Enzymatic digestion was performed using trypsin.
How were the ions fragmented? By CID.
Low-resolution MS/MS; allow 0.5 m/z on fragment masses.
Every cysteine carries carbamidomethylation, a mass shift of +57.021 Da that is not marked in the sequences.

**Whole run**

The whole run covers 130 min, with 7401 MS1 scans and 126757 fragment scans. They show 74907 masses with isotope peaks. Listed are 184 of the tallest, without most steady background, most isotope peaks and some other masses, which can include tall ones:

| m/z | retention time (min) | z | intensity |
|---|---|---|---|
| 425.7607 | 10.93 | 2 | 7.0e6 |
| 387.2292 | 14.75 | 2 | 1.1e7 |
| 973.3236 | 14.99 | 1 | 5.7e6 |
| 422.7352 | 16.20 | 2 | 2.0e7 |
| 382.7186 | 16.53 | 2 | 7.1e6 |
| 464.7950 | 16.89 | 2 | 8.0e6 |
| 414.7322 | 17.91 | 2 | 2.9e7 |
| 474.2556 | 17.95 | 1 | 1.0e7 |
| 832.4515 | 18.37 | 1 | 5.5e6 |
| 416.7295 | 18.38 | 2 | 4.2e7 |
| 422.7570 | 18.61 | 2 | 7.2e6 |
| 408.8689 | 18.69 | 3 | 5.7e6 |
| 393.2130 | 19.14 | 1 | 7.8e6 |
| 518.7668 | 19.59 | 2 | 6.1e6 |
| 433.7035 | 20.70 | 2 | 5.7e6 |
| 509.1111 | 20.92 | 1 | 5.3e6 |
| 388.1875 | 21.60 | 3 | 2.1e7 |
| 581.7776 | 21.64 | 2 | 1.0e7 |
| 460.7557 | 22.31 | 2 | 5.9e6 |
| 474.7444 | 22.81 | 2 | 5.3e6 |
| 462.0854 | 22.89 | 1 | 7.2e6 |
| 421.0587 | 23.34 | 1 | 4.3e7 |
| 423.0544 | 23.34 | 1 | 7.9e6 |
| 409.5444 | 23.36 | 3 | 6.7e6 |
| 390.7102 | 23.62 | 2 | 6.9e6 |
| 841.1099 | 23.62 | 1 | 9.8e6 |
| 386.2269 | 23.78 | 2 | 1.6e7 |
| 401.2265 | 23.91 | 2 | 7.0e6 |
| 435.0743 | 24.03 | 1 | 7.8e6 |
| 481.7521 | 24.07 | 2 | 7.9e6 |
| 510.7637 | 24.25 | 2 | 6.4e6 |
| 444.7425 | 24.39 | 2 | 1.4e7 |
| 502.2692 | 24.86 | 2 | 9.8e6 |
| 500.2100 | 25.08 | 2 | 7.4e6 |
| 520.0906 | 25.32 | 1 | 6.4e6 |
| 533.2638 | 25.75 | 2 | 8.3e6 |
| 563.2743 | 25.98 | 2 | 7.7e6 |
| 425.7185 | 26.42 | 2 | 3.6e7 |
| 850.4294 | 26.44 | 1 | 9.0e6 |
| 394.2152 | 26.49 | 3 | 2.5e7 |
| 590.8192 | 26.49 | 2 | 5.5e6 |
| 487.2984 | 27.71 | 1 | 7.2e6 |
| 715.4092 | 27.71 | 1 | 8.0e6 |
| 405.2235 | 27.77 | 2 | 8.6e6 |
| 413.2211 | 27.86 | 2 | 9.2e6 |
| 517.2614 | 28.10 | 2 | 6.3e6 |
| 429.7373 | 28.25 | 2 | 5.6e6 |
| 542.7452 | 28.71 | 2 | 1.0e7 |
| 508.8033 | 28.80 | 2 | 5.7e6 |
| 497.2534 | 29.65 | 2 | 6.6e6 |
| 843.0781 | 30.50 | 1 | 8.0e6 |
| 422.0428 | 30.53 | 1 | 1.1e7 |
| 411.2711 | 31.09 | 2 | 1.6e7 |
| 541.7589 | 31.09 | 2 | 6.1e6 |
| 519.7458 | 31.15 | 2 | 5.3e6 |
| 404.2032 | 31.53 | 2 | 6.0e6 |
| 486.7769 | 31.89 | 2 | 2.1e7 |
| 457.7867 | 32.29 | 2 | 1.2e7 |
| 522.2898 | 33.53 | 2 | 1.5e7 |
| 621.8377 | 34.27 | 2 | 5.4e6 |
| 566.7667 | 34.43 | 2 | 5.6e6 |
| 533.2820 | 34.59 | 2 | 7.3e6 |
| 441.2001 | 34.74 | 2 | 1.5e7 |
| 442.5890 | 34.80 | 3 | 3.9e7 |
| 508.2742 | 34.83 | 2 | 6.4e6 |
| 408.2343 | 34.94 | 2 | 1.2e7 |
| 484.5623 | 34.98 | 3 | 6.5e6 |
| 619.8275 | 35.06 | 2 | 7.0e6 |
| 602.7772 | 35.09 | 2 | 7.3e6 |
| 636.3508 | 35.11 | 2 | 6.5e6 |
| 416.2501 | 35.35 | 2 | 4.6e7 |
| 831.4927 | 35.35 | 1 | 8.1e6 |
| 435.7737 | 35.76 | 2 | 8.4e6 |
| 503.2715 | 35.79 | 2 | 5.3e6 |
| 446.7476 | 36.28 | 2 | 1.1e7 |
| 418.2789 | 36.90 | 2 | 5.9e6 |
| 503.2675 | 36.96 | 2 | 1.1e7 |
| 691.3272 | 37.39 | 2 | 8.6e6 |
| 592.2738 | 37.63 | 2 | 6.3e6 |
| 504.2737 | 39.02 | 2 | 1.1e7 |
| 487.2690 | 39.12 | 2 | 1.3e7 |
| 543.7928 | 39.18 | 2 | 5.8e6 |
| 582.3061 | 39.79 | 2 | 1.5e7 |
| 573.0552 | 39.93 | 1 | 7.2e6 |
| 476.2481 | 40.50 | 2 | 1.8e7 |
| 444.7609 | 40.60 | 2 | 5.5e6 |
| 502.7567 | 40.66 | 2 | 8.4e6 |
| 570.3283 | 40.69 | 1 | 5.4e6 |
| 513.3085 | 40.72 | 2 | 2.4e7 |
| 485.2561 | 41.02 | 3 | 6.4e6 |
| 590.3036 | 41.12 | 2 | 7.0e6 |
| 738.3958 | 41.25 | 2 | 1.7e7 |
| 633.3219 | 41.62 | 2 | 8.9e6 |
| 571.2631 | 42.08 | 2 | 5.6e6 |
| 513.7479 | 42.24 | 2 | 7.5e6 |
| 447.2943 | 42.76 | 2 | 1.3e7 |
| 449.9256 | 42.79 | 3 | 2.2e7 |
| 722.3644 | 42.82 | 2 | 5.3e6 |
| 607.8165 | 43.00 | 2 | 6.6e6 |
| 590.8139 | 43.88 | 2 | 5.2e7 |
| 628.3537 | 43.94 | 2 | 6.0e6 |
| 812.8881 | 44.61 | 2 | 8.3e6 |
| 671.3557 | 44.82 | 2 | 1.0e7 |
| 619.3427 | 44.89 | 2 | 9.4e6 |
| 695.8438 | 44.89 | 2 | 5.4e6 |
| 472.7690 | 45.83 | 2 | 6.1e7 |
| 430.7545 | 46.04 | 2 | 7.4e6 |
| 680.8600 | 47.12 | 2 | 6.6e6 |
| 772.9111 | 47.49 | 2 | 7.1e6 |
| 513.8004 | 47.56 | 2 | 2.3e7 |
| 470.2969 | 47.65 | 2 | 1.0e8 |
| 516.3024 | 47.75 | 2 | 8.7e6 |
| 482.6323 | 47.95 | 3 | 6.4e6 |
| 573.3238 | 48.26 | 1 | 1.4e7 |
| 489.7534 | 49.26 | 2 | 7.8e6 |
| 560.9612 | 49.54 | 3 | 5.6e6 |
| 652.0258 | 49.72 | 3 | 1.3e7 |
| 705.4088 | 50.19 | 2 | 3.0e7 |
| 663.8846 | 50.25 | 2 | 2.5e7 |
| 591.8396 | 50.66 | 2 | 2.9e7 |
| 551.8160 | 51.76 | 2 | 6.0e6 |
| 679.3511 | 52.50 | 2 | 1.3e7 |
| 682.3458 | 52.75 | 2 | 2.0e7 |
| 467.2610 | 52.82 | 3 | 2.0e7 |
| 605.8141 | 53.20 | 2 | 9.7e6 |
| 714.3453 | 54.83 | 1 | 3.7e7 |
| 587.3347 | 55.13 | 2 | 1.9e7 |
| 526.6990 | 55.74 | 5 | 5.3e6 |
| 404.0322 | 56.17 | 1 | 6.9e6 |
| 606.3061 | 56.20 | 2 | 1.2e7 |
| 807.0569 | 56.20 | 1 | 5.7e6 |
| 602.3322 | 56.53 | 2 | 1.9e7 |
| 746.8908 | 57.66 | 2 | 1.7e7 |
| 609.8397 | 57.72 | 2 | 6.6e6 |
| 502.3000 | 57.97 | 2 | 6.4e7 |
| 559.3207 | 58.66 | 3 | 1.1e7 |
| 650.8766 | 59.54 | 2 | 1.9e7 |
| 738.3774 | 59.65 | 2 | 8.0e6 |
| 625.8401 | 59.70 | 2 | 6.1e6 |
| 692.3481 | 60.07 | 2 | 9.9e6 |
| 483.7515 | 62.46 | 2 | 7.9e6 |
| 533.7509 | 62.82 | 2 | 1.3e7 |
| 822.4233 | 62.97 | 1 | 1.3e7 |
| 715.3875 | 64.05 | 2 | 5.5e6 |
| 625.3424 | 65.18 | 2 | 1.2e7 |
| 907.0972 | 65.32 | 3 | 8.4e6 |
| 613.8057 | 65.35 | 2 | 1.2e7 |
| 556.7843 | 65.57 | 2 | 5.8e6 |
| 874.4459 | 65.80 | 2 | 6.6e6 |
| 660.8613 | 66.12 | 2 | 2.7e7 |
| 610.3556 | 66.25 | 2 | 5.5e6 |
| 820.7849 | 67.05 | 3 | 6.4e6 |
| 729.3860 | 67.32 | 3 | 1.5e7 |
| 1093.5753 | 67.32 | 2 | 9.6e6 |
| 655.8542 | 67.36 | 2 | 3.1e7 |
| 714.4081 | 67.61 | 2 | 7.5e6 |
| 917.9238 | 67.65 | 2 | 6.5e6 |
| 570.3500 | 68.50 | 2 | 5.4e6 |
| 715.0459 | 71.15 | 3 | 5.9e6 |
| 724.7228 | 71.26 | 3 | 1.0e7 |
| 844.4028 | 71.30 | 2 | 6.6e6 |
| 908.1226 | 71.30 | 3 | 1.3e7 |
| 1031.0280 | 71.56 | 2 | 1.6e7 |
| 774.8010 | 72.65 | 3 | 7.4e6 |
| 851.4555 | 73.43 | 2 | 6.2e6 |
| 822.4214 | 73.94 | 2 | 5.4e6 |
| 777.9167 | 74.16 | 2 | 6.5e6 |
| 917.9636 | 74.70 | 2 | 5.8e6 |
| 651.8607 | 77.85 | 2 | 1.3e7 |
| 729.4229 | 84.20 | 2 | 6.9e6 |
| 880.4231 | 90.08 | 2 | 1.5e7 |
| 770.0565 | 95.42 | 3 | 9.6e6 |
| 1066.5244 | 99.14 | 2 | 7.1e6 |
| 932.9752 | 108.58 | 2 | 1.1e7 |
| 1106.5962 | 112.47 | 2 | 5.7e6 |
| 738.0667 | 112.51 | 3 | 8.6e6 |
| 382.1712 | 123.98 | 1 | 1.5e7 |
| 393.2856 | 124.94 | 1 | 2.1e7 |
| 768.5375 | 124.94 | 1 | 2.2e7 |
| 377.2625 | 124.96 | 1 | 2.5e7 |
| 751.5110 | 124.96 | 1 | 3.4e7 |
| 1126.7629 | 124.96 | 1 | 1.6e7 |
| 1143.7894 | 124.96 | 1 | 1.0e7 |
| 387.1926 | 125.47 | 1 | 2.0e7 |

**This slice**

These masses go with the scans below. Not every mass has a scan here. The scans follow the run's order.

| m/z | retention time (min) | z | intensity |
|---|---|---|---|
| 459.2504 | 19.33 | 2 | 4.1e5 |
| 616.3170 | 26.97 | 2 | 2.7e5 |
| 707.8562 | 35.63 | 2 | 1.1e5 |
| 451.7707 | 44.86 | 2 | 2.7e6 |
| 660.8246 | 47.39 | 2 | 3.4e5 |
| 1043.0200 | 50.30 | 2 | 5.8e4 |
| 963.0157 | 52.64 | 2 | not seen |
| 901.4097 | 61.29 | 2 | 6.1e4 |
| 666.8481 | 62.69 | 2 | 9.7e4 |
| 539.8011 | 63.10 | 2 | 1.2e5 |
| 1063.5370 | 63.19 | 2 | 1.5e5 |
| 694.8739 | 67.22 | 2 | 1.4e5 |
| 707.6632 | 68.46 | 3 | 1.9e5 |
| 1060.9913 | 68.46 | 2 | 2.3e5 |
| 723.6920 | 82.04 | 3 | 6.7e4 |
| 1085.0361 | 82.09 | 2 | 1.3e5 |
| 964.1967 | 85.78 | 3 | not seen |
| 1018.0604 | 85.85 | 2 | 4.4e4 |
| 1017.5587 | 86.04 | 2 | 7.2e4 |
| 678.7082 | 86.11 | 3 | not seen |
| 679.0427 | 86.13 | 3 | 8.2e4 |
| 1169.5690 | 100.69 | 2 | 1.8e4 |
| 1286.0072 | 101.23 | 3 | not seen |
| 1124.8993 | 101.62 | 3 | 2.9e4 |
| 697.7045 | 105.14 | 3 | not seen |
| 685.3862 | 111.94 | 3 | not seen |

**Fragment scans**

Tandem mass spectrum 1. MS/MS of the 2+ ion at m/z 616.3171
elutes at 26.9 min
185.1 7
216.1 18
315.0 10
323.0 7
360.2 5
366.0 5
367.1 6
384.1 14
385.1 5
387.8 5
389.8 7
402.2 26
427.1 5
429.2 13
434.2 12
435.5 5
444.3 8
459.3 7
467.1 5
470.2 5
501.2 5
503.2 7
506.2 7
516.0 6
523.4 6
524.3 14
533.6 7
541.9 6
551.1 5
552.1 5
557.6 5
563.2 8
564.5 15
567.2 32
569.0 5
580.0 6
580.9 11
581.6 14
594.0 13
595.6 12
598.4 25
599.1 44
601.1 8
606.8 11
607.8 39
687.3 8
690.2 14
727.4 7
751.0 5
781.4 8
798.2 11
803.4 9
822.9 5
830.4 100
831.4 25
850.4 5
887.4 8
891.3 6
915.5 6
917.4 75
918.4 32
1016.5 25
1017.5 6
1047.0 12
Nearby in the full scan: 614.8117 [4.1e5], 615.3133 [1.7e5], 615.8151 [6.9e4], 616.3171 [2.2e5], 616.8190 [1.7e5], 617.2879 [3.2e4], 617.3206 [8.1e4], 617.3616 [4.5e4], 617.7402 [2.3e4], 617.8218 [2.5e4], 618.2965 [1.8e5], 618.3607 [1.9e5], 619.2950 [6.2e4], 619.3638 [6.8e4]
Peak annotations:
y4+: 434.2
y8+: 830.4
y9+: 917.4
y9++: 459.3
y10+: 1016.5
b2+: 216.1
b3+: 315.0
b4+: 402.2
b7+: 727.4
b4-H2O+: 384.1
b8-NH3+: 781.4
y8+ M+1: 831.4
y9+ M+1: 918.4
y10+ M+1: 1017.5
Peptide: TNVSPEVAASTR
Confidence in the match: very high, 99%
Other candidates: none found

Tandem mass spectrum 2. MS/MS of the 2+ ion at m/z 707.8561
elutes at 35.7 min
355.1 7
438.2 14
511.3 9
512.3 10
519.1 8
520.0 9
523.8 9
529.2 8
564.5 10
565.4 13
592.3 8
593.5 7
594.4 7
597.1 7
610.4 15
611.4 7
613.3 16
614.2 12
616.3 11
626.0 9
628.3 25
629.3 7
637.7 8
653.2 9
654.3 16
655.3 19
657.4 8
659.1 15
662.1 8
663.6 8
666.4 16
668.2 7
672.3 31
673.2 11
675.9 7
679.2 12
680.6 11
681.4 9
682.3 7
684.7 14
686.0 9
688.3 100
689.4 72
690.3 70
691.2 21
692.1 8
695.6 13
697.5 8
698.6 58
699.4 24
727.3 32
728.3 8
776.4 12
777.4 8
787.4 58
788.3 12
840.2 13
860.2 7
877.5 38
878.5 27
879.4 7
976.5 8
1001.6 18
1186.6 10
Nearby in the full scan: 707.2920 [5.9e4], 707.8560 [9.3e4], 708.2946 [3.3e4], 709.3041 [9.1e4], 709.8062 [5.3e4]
Peak annotations:
y6+: 688.3
y7+: 787.4
y9+: 1001.6
y10++: 565.4
y11+: 1186.6
b5+: 529.2
b6+: 628.3
b7+: 727.3
b5-H2O+: 511.3
b5-NH3+: 512.3
b6-H2O+: 610.4
precursor-H2O++: 698.6
b6+ M+1: 629.3
b7+ M+1: 728.3
y7+ M+1: 788.3
Peptide: VEGQDVVPSEEVK
Confidence in the match: very high, 99%
Other candidates: none found

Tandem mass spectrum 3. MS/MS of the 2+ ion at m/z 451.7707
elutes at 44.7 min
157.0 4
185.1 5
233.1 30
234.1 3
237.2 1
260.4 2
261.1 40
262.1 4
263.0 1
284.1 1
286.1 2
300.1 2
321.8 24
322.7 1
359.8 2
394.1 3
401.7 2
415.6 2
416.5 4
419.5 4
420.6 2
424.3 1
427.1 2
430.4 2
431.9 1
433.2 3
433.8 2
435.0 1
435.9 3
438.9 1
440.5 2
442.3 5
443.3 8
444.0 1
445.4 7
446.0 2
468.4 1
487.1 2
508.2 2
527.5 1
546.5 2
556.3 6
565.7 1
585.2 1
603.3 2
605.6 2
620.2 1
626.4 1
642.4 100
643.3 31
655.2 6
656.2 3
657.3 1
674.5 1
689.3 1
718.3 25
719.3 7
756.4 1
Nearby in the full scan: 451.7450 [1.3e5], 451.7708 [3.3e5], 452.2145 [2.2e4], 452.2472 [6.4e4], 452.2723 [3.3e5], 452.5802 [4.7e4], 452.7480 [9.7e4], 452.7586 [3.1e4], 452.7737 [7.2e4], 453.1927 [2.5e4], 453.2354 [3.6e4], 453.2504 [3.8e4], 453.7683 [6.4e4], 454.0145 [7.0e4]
Peak annotations: no ion series assigned
Peptide: unknown

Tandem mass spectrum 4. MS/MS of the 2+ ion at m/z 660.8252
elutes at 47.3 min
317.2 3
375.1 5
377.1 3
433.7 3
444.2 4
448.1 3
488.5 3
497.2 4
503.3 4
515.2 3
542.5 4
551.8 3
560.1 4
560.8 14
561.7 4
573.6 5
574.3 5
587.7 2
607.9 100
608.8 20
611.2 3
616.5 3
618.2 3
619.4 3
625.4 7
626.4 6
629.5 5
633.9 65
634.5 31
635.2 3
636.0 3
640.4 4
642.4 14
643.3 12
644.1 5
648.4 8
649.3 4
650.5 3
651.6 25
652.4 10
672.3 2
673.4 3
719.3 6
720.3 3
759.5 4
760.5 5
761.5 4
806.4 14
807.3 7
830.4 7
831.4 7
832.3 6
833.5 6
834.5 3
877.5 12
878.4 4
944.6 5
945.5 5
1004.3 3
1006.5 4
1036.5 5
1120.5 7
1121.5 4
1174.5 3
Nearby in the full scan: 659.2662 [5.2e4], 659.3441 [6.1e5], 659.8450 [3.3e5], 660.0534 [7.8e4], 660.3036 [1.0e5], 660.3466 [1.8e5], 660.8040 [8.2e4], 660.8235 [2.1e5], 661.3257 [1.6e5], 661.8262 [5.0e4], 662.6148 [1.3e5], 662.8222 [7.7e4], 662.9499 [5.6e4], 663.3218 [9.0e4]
Peak annotations:
y3+: 317.2
y4+: 503.3
y5+: 618.2
y6+: 719.3
y7+: 806.4
y8+: 877.5
y9+: 1006.5
y10+: 1120.5
y10++: 560.8
b4+: 444.2
b5+: 515.2
b9+: 1004.3
b11+: 1174.5
b5-H2O+: 497.2
precursor-H2O++: 651.6
y6+ M+1: 720.3
y7+ M+1: 807.3
y8+ M+1: 878.4
y10+ M+1: 1121.5
Peptide: SINEASTDWGLK
Confidence in the match: very high, 99%
Other candidates: none found

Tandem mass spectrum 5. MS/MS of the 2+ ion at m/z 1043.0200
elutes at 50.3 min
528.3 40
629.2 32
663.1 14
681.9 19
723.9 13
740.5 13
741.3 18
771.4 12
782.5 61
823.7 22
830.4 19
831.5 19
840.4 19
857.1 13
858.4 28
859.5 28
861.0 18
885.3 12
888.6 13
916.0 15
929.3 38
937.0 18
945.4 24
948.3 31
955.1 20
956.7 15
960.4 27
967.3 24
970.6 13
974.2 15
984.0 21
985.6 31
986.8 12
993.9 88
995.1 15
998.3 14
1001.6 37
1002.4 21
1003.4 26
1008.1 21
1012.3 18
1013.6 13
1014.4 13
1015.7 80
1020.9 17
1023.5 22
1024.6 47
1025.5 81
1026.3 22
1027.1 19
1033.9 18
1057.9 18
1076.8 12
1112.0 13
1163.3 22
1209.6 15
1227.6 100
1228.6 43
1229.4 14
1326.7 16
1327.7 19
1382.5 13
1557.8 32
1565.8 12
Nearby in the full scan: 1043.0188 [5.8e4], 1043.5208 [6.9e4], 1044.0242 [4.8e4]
Peak annotations:
y6+: 629.2
y8+: 771.4
y10+: 929.3
y14+: 1227.6
y17+: 1557.8
y20++: 937.0
b8+: 858.4
y14-H2O+: 1209.6
b8-H2O+: 840.4
b10-H2O+: 1024.6
a8+: 830.4
a10+: 1014.4
y5+ or b5+: 528.3
precursor-H2O++: 1033.9
y14+ M+1: 1228.6
Peptide: LVVSESGWPSGGGTAATPANAR
Confidence in the match: high, 90%
Other candidates: none found

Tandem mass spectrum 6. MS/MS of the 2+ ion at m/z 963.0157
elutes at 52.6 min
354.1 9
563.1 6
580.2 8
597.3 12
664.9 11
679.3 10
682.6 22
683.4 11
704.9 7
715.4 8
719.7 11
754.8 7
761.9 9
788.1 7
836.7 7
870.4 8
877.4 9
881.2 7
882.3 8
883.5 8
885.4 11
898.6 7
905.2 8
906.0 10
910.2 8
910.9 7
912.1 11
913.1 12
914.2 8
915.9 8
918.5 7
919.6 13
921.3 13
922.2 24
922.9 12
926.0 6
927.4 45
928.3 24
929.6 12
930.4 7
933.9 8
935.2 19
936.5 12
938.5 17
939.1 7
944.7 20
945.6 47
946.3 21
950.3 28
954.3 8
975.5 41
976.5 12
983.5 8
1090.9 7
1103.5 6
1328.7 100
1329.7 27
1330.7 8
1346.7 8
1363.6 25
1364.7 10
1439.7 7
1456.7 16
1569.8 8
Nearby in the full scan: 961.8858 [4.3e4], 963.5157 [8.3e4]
Peak annotations:
y5+: 679.3
y8+: 975.5
y9+: 1103.5
y11+: 1328.7
y11++: 664.9
y12+: 1456.7
y13+: 1569.8
y15++: 870.4
b6+: 597.3
b9+: 950.3
y12-NH3+: 1439.7
b6-NH3+: 580.2
y8+ M+1: 976.5
y11+ M+1: 1329.7
Peptide: GQGIIQPQQPAQYEVIR
Confidence in the match: high, 90%
Other candidates: none found

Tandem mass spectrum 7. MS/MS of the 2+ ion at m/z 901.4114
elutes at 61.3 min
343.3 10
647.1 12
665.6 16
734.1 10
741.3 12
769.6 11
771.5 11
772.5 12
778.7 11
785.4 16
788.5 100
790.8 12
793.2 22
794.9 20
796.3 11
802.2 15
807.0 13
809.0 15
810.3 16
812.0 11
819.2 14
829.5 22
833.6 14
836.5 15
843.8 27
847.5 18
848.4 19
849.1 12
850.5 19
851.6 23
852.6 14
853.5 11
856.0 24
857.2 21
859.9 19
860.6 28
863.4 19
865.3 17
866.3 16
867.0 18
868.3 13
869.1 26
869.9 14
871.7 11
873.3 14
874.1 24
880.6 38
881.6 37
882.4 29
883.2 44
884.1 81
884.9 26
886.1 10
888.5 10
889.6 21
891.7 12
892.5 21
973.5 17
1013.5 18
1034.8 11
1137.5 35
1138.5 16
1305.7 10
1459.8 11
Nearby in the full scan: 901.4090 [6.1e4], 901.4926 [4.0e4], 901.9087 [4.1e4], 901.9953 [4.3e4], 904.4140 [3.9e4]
Peak annotations:
y7+: 793.2
y10+: 1137.5
b8-H2O+: 863.4
y12-H2O+ or b12-NH3+: 1305.7
precursor-H2O++: 892.5
Peptide: AEYDSVTDQEALDAFK
Confidence in the match: high, 90%
Other candidates: none found

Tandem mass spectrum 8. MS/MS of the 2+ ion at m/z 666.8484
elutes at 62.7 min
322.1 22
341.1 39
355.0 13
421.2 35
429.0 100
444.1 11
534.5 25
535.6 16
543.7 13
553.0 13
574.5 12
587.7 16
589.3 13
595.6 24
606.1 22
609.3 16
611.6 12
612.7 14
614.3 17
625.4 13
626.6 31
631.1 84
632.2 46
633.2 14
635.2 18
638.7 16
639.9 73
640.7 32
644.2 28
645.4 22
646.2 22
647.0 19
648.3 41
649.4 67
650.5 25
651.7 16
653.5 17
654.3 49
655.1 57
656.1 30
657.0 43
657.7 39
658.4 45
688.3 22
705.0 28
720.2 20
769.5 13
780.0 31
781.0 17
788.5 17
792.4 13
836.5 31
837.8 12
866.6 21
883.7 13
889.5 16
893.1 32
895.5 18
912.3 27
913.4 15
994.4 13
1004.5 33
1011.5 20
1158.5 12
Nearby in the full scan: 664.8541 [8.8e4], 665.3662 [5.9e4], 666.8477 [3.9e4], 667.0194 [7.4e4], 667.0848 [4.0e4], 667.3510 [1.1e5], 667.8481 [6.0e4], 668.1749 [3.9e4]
Peak annotations:
y2+: 322.1
y3+: 421.2
y4+: 534.5
y7+: 889.5
y8+: 1004.5
y10++: 609.3
b4+: 444.1
b8+: 912.3
b9+: 1011.5
b10+: 1158.5
b9-NH3+: 994.4
precursor-H2O++: 657.7
b8+ M+1: 913.4
Peptide: DNVDNIQIVFR
Confidence in the match: very high, 99%
Other candidates: none found

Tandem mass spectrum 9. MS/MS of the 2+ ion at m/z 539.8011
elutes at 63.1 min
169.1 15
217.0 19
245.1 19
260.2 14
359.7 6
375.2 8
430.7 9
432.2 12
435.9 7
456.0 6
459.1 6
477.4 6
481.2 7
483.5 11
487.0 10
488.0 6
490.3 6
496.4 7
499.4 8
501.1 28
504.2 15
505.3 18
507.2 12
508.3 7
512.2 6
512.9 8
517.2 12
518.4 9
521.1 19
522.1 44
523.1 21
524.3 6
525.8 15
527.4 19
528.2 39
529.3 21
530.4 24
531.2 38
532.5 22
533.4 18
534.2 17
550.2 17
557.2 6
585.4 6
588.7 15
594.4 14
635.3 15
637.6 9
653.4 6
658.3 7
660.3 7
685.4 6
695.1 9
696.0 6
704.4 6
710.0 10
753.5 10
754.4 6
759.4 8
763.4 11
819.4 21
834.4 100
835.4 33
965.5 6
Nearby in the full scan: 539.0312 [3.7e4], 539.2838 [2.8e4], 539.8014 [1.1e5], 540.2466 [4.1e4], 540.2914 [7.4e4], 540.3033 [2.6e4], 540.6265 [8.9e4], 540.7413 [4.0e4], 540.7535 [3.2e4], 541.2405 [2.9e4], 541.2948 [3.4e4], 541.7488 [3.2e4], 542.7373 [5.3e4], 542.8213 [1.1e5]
Peak annotations:
y2+: 260.2
y3+: 375.2
y4+: 522.1
y5+: 635.3
y6+: 763.4
y7+: 834.4
y8+: 965.5
y8++: 483.5
b2+: 245.1
b5+: 557.2
b6+: 704.4
b7+: 819.4
y4-NH3+: 505.3
a2+: 217.0
y7+ M+1: 835.4
Peptide: LMAQIFDLK
Confidence in the match: very high, 99%
Other candidates: none found

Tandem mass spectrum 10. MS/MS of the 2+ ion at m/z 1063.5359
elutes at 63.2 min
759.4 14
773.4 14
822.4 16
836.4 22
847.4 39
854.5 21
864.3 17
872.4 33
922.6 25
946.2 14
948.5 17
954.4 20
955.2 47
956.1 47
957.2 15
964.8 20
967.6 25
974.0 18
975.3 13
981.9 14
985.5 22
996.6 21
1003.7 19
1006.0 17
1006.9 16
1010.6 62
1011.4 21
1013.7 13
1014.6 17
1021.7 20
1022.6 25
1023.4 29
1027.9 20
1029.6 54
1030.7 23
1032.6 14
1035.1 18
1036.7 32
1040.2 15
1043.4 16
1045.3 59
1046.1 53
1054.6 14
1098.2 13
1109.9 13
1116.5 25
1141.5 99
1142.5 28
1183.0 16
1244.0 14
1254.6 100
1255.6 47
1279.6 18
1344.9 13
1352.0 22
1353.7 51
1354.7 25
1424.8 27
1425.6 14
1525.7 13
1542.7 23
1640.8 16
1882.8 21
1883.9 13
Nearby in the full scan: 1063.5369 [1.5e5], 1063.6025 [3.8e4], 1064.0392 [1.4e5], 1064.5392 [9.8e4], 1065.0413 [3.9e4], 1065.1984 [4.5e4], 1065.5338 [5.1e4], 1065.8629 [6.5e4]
Peak annotations:
y9+: 847.4
y10+: 1010.6
y11+: 1141.5
y12+: 1254.6
y13+: 1353.7
y14+: 1424.8
y15+: 1525.7
y16+: 1640.8
b8+: 773.4
b9+: 872.4
b10+: 985.5
b11+: 1116.5
b12+: 1279.6
b19+: 1882.8
b9-H2O+: 854.5
precursor-H2O++: 1054.6
y10+ M+1: 1011.4
y11+ M+1: 1142.5
y12+ M+1: 1255.6
y13+ M+1: 1354.7
y14+ M+1: 1425.6
b19+ M+1: 1883.9
Peptide: LPSSTDTAVIMYTSGSTGLPK
Confidence in the match: very high, 99%
Other candidates: none found

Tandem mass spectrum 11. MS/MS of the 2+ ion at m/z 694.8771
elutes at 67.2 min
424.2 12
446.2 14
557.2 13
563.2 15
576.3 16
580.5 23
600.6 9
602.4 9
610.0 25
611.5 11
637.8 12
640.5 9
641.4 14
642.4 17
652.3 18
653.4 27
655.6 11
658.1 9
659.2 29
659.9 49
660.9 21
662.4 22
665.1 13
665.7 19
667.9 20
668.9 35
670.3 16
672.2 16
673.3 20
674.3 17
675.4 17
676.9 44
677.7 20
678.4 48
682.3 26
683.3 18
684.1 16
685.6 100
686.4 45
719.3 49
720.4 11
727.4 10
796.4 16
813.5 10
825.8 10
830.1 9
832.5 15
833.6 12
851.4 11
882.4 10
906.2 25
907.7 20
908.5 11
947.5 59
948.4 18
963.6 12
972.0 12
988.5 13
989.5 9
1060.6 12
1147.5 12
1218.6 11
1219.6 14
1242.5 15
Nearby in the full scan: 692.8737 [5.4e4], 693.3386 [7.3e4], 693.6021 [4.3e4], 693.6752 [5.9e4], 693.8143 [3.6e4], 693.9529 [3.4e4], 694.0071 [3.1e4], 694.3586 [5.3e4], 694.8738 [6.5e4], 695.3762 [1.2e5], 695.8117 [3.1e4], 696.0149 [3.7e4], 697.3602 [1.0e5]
Peak annotations:
y3+: 446.2
y5+: 662.4
y6+: 719.3
y7+: 832.5
y8+: 947.5
y9+: 1060.6
y10+: 1147.5
y11+: 1218.6
y11++: 610.0
b6+: 557.2
b7+: 670.3
b8+: 727.4
b12+: 1242.5
b5-H2O+: 424.2
b7-H2O+: 652.3
b9-H2O+: 796.4
precursor-H2O++: 685.6
y6+ M+1: 720.4
y8+ M+1: 948.4
Peptide: AVASIDLGSEWLK
Confidence in the match: very high, 99%
Other candidates: none found

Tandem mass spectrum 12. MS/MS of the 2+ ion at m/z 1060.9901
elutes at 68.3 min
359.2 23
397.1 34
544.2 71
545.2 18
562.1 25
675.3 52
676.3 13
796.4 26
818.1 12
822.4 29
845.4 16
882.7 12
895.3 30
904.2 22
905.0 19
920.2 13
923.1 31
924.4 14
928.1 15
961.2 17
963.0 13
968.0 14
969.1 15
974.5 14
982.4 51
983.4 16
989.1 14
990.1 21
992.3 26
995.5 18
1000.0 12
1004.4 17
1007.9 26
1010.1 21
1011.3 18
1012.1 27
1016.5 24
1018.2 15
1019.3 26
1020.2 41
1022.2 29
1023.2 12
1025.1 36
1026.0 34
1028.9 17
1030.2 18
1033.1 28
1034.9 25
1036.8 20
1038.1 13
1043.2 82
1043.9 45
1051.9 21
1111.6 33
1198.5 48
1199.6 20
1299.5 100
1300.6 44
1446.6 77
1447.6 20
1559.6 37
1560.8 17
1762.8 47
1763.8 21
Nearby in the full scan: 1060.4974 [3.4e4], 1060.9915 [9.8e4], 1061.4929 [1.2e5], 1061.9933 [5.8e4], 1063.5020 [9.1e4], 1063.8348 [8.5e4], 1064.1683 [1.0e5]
Peak annotations:
y3+: 359.2
y7+: 796.4
y8+: 895.3
y9+: 982.4
y10+: 1111.6
y11+: 1198.5
y12+: 1299.5
y13+: 1446.6
y14+: 1559.6
y17++: 969.1
y18++: 1004.4
b5+: 562.1
b6+: 675.3
b7+: 822.4
b8+: 923.1
b16+: 1762.8
b4-H2O+: 397.1
b5-H2O+: 544.2
b9-H2O+: 992.3
precursor-H2O++: 1051.9
b5-H2O+ M+1: 545.2
b6+ M+1: 676.3
y9+ M+1: 983.4
y11+ M+1: 1199.6
y12+ M+1: 1300.6
y13+ M+1: 1447.6
b16+ M+1: 1763.8
Peptide: [Acetyl]-AAETFLFTSESVNEGHPDK
Confidence in the match: very high, 99%
Other candidates: none found

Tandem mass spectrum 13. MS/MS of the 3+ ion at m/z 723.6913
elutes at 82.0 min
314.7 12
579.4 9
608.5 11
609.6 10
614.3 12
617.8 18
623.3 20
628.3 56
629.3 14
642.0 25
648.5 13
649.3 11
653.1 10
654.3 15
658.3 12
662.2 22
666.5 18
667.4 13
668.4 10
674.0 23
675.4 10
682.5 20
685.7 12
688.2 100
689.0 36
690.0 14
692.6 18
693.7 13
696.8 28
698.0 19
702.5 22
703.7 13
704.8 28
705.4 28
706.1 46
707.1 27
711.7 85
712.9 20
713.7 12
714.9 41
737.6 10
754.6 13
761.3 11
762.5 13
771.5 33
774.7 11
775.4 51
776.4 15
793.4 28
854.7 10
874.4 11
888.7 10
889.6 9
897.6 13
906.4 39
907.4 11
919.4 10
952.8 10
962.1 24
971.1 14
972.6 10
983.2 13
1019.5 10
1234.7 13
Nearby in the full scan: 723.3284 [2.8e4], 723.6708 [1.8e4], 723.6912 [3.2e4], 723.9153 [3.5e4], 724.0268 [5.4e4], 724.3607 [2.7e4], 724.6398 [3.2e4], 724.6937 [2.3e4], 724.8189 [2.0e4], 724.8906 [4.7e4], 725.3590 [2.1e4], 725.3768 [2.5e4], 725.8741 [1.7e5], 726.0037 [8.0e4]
Peak annotations:
y6+: 628.3
y6++: 314.7
y7+: 775.4
y8+: 906.4
y13++: 648.5
y14++: 704.8
y15++: 754.6
y19++: 971.1
b6+: 662.2
b7+: 761.3
b8+: 874.4
b15++: 771.5
b15-H2O++: 762.5
y6+ M+1: 629.3
y7+ M+1: 776.4
y8+ M+1: 907.4
Peptide: DLYGNVVLSGGSTMFPGIADR
Confidence in the match: high, 90%
Other candidates: none found

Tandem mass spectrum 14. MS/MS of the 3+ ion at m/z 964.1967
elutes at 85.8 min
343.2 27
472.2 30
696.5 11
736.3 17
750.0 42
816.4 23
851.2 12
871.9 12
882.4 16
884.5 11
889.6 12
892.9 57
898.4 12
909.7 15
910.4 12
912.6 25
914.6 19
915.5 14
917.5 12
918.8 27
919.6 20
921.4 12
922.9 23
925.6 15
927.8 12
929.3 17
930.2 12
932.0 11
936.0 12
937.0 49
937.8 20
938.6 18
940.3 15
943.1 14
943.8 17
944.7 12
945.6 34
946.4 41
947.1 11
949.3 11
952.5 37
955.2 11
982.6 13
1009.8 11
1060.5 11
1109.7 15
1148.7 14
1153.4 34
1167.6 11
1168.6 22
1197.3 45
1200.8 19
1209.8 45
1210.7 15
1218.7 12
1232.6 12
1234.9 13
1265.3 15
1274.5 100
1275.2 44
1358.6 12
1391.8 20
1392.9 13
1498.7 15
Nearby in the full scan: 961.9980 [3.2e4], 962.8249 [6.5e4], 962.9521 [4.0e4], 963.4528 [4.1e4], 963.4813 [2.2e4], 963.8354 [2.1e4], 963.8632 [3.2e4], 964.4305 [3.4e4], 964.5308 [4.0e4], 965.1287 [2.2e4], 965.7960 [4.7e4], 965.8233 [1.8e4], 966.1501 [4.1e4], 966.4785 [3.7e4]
Peak annotations:
y4+: 472.2
y9+: 1060.5
y13+: 1498.7
y13++: 750.0
y17++: 918.8
b9+: 925.6
b14+: 1391.8
b14++: 696.5
b21++: 1109.7
b23++: 1209.8
b26++: 1358.6
b23-H2O++: 1200.8
y3+ or b4+: 343.2
y21++ or b22++: 1153.4
b24-H2O++ or y23-H2O++: 1265.3
y23++ or b24++: 1274.5
b14+ M+1: 1392.9
Peptide: GITAIQLDIKPAGIPLDIVCESLEPAR with an M+1 precursor
Confidence in the match: high, 90%
Other candidates: none found

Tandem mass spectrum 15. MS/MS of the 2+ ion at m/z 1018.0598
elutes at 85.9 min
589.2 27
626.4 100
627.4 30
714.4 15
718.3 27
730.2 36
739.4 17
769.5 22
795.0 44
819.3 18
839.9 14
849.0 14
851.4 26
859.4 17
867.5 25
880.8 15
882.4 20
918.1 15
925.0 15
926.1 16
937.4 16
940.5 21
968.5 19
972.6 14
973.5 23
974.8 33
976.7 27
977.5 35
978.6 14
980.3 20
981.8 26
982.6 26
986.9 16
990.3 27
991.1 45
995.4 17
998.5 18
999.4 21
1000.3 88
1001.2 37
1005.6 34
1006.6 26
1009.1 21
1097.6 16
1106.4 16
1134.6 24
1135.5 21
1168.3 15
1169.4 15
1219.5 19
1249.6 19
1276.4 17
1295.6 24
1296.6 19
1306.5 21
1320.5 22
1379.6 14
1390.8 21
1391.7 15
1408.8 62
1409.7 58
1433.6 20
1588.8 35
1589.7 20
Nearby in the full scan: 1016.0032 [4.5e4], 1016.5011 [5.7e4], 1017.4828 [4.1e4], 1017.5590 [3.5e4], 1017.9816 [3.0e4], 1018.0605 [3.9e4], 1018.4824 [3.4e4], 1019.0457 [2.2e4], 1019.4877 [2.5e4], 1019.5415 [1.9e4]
Peak annotations:
y6+: 626.4
y7+: 739.4
y9+: 867.5
b14+: 1295.6
b15+: 1408.8
b15-H2O+: 1390.8
y6+ M+1: 627.4
b14+ M+1: 1296.6
b15-H2O+ M+1: 1391.7
b15+ M+1: 1409.7
Peptide: DGLAPASLDTILGALPPPTSK with an M+1 precursor
Confidence in the match: low, 40%
Other candidates: none found

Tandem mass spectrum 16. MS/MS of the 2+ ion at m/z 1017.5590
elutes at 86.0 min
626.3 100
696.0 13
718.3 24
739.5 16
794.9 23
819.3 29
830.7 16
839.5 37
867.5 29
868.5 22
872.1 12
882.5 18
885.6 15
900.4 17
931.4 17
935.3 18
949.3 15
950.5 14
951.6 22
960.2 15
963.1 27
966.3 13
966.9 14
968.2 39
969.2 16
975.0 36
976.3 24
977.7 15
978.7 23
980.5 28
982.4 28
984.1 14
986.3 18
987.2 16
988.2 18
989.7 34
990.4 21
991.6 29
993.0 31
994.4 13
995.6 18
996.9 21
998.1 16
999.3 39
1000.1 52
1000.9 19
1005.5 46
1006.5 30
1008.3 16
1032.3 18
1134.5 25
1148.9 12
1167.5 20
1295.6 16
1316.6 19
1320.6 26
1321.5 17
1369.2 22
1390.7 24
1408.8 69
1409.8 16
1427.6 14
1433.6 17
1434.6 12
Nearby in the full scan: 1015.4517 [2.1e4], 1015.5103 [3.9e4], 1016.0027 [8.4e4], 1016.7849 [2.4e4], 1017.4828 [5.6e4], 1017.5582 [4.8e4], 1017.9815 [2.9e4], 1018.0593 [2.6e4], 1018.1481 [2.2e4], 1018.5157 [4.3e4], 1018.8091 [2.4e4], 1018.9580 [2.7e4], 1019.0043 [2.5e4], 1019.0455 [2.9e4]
Peak annotations:
y6+: 626.3
y7+: 739.5
y9+: 867.5
y10+: 980.5
y17++: 839.5
y20++: 960.2
b12+: 1167.5
b14+: 1295.6
b15+: 1408.8
b15-H2O+: 1390.7
b15+ M+1: 1409.8
Peptide: DGLAPASLDTILGALPPPTSK
Confidence in the match: high, 90%
Other candidates: none found

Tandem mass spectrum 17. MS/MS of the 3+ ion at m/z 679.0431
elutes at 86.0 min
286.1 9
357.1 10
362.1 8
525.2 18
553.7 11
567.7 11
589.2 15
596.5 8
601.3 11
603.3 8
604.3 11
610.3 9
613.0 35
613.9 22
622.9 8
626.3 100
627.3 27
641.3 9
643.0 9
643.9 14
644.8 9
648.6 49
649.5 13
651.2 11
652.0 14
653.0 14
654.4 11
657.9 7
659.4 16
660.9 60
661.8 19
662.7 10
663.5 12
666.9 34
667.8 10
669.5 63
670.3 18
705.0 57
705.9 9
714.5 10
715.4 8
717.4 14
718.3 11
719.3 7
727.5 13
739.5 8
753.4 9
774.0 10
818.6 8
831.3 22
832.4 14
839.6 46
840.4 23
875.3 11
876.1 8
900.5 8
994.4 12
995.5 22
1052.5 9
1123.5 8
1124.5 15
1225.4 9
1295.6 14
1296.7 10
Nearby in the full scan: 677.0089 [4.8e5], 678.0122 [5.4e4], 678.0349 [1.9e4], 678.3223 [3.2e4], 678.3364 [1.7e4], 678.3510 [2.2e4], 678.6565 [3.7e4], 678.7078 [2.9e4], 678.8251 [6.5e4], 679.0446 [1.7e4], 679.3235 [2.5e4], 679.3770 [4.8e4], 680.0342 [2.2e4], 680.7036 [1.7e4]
Peak annotations:
y6+: 626.3
y7+: 739.5
y17++: 839.6
y18++: 875.3
b3+: 286.1
b4+: 357.1
b6+: 525.2
b13++: 613.0
b14+: 1295.6
b14++: 648.6
b15++: 705.0
b16++: 753.4
y6+ M+1: 627.3
b14+ M+1: 1296.7
Peptide: DGLAPASLDTILGALPPPTSK with an M+1 precursor
Confidence in the match: moderate, 80%
Other candidates: none found

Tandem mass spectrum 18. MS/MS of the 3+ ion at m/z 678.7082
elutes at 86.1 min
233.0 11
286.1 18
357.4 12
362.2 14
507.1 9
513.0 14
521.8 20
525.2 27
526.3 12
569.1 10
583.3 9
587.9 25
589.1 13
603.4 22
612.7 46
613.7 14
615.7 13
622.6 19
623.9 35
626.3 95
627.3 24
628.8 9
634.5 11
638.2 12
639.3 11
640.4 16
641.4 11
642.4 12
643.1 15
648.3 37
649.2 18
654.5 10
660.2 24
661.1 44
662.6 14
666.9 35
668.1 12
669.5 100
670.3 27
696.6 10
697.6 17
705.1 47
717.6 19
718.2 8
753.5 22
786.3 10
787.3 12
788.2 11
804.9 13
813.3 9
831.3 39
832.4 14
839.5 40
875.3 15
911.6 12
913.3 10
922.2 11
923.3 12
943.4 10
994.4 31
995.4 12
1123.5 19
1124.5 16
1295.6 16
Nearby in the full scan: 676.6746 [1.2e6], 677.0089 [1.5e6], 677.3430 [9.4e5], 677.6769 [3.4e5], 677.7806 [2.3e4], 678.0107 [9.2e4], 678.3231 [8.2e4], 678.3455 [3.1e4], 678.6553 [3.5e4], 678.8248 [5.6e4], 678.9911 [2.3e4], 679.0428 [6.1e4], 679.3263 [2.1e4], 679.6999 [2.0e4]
Same neutral mass as scan 16, at another charge and at about the same time. Shared peaks include scan 16's b14+, y6+ and y17++.
Peak annotations:
y6+: 626.3
y17++: 839.5
y18++: 875.3
b3+: 286.1
b6+: 525.2
b13++: 612.7
b14+: 1295.6
b14++: 648.3
b15++: 705.1
b16++: 753.5
b6+ M+1: 526.3
y6+ M+1: 627.3
Peptide: DGLAPASLDTILGALPPPTSK
Confidence in the match: high, 90%
Other candidates: none found

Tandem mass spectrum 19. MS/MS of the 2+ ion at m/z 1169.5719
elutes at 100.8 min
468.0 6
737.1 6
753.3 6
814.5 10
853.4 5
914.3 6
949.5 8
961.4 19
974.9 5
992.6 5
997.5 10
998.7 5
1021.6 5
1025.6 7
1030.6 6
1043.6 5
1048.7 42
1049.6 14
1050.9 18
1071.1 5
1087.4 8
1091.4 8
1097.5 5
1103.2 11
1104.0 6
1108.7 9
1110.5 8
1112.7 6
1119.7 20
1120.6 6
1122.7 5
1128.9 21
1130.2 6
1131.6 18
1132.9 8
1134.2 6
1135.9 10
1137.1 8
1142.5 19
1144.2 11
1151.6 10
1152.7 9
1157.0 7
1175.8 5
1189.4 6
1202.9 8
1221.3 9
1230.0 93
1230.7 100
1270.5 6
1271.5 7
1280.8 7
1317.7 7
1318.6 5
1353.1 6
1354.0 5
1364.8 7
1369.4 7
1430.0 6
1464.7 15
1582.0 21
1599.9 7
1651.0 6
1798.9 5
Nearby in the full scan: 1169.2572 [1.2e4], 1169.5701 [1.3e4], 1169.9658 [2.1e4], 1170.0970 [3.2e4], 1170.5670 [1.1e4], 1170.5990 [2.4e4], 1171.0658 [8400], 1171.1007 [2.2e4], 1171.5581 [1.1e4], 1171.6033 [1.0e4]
Peak annotations:
y8+: 814.5
y9+: 961.4
y11+: 1131.6
y12+: 1317.7
y13+: 1464.7
y15+: 1651.0
b10+: 1021.6
b11-H2O+: 1189.4
y12+ M+1: 1318.6
Peptide: LMADADAGEFWGLFGGFAPLPR
Confidence in the match: high, 90%
Other candidates: none found

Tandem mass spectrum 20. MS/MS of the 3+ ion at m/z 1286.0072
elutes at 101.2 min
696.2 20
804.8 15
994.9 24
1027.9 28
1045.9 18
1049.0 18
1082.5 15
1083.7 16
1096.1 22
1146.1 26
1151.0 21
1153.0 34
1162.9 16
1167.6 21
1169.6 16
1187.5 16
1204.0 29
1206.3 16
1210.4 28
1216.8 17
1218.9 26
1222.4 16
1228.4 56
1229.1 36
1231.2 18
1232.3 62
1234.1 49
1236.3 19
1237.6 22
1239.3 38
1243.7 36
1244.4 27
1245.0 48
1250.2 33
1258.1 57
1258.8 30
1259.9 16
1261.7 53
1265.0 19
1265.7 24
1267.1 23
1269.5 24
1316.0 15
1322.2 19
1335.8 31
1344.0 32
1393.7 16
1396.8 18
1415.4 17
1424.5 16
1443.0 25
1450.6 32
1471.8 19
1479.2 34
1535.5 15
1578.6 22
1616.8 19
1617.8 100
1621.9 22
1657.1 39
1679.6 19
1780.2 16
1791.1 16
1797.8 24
Peak annotations:
y10+: 1169.6
y26++: 1479.2
y30++: 1657.1
y33+++: 1229.1
b11+: 1082.5
b23++: 1243.7
b25++: 1344.0
b27++: 1450.6
y20++ or a12+: 1167.6
Peptide: GLCVIAGNISPIDVITHLPILCEEANVPYIYVSSK with an M+1 precursor
Confidence in the match: very low, 25%
Other candidates: none found

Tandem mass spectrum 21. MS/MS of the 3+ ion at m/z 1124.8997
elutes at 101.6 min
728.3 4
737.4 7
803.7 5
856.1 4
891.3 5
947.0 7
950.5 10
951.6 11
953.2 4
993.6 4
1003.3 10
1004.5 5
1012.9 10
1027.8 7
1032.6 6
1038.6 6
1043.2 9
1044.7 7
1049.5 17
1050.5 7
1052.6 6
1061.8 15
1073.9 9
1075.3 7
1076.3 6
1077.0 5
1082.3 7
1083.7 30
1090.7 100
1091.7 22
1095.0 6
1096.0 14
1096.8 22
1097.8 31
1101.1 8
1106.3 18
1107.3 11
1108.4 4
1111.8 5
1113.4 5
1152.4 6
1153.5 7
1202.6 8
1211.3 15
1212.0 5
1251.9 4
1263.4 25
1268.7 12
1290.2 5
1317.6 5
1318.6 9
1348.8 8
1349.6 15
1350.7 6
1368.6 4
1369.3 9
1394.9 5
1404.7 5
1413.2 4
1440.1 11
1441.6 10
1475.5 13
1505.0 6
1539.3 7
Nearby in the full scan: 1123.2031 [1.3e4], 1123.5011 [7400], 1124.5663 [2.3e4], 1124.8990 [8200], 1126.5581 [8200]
Peak annotations:
y7+: 737.4
y9+: 950.5
y10+: 1049.5
y13+: 1348.8
b12+: 1153.5
b22++: 1061.8
b25++: 1211.3
b27++: 1317.6
y10-NH3+: 1032.6
b15-H2O+: 1404.7
y10+ M+1: 1050.5
Peptide: ASHPSPYAAAAEGIVADEATIVEAVNVTAAAFEK with an M+2 precursor
Confidence in the match: low, 60%
Other candidates: none found

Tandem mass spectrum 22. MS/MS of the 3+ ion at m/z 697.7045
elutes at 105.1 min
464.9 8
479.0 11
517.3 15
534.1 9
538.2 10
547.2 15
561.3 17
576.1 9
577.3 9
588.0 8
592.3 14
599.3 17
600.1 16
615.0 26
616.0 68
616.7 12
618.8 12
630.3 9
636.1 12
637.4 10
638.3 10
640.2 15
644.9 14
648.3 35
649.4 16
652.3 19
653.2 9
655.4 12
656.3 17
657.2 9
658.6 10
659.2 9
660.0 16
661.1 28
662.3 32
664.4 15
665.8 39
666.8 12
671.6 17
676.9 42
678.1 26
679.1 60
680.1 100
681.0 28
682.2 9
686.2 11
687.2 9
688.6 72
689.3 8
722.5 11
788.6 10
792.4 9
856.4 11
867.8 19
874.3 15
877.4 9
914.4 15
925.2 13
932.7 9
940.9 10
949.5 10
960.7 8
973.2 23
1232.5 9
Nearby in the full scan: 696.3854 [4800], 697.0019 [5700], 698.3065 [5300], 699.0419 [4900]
Peak annotations:
y5+: 561.3
y6+: 648.3
b9+: 856.4
b12++: 616.0
b13++: 665.8
b14++: 722.5
b19++: 973.2
y6+ M+1: 649.4
Peptide: GGPPGDLYVFIDVLSDSVLK
Confidence in the match: low, 60%
Other candidates: none found

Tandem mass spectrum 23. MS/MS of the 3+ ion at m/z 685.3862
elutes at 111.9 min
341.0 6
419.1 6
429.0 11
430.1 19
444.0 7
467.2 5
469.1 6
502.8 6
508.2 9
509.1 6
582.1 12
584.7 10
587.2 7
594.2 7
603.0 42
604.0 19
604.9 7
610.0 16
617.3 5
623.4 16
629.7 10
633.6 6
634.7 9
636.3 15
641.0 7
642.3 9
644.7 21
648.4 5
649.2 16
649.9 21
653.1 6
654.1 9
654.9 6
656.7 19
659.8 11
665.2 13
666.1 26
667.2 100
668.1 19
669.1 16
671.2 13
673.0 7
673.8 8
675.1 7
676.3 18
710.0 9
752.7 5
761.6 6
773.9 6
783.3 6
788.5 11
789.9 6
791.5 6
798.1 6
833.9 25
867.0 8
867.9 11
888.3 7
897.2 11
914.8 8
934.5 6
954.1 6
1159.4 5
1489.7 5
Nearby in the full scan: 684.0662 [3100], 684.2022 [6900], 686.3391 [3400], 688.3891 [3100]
Peak annotations:
y4+: 508.2
y6+: 636.3
y7+: 783.3
y11++: 584.7
y15++: 761.6
y17++: 833.9
b8+: 675.1
b9+: 788.5
b15++: 710.0
b17++: 773.9
b19++: 897.2
Peptide: GFAIGSAALVSLALFGAFVSR
Confidence in the match: high, 90%
Other candidates: none found

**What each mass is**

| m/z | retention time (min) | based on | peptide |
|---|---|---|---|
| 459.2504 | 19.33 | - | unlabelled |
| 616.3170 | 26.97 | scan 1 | TNVSPEVAASTR |
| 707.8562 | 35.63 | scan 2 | VEGQDVVPSEEVK |
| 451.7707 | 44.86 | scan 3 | unlabelled |
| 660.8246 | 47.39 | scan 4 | SINEASTDWGLK |
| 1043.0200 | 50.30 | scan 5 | LVVSESGWPSGGGTAATPANAR |
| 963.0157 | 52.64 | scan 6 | GQGIIQPQQPAQYEVIR |
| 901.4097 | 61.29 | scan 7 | AEYDSVTDQEALDAFK |
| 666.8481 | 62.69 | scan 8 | DNVDNIQIVFR |
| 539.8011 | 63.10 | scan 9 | LMAQIFDLK |
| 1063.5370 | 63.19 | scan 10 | LPSSTDTAVIMYTSGSTGLPK |
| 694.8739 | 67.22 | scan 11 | AVASIDLGSEWLK |
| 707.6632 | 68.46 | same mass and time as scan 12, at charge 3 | [Acetyl]-AAETFLFTSESVNEGHPDK |
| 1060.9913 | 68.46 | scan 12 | [Acetyl]-AAETFLFTSESVNEGHPDK |
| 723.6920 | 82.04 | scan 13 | DLYGNVVLSGGSTMFPGIADR |
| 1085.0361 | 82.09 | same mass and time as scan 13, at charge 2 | DLYGNVVLSGGSTMFPGIADR |
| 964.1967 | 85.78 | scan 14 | GITAIQLDIKPAGIPLDIVCESLEPAR with an M+1 precursor |
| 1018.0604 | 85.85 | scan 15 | DGLAPASLDTILGALPPPTSK with an M+1 precursor (only a guess) |
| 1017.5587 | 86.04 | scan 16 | DGLAPASLDTILGALPPPTSK |
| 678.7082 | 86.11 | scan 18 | DGLAPASLDTILGALPPPTSK |
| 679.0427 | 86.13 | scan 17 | DGLAPASLDTILGALPPPTSK with an M+1 precursor (uncertain) |
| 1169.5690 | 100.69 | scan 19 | LMADADAGEFWGLFGGFAPLPR |
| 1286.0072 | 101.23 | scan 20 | GLCVIAGNISPIDVITHLPILCEEANVPYIYVSSK with an M+1 precursor (only a guess) |
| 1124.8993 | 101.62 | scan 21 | ASHPSPYAAAAEGIVADEATIVEAVNVTAAAFEK with an M+2 precursor (uncertain) |
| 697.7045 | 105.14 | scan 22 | GGPPGDLYVFIDVLSDSVLK (uncertain) |
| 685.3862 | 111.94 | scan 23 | GFAIGSAALVSLALFGAFVSR |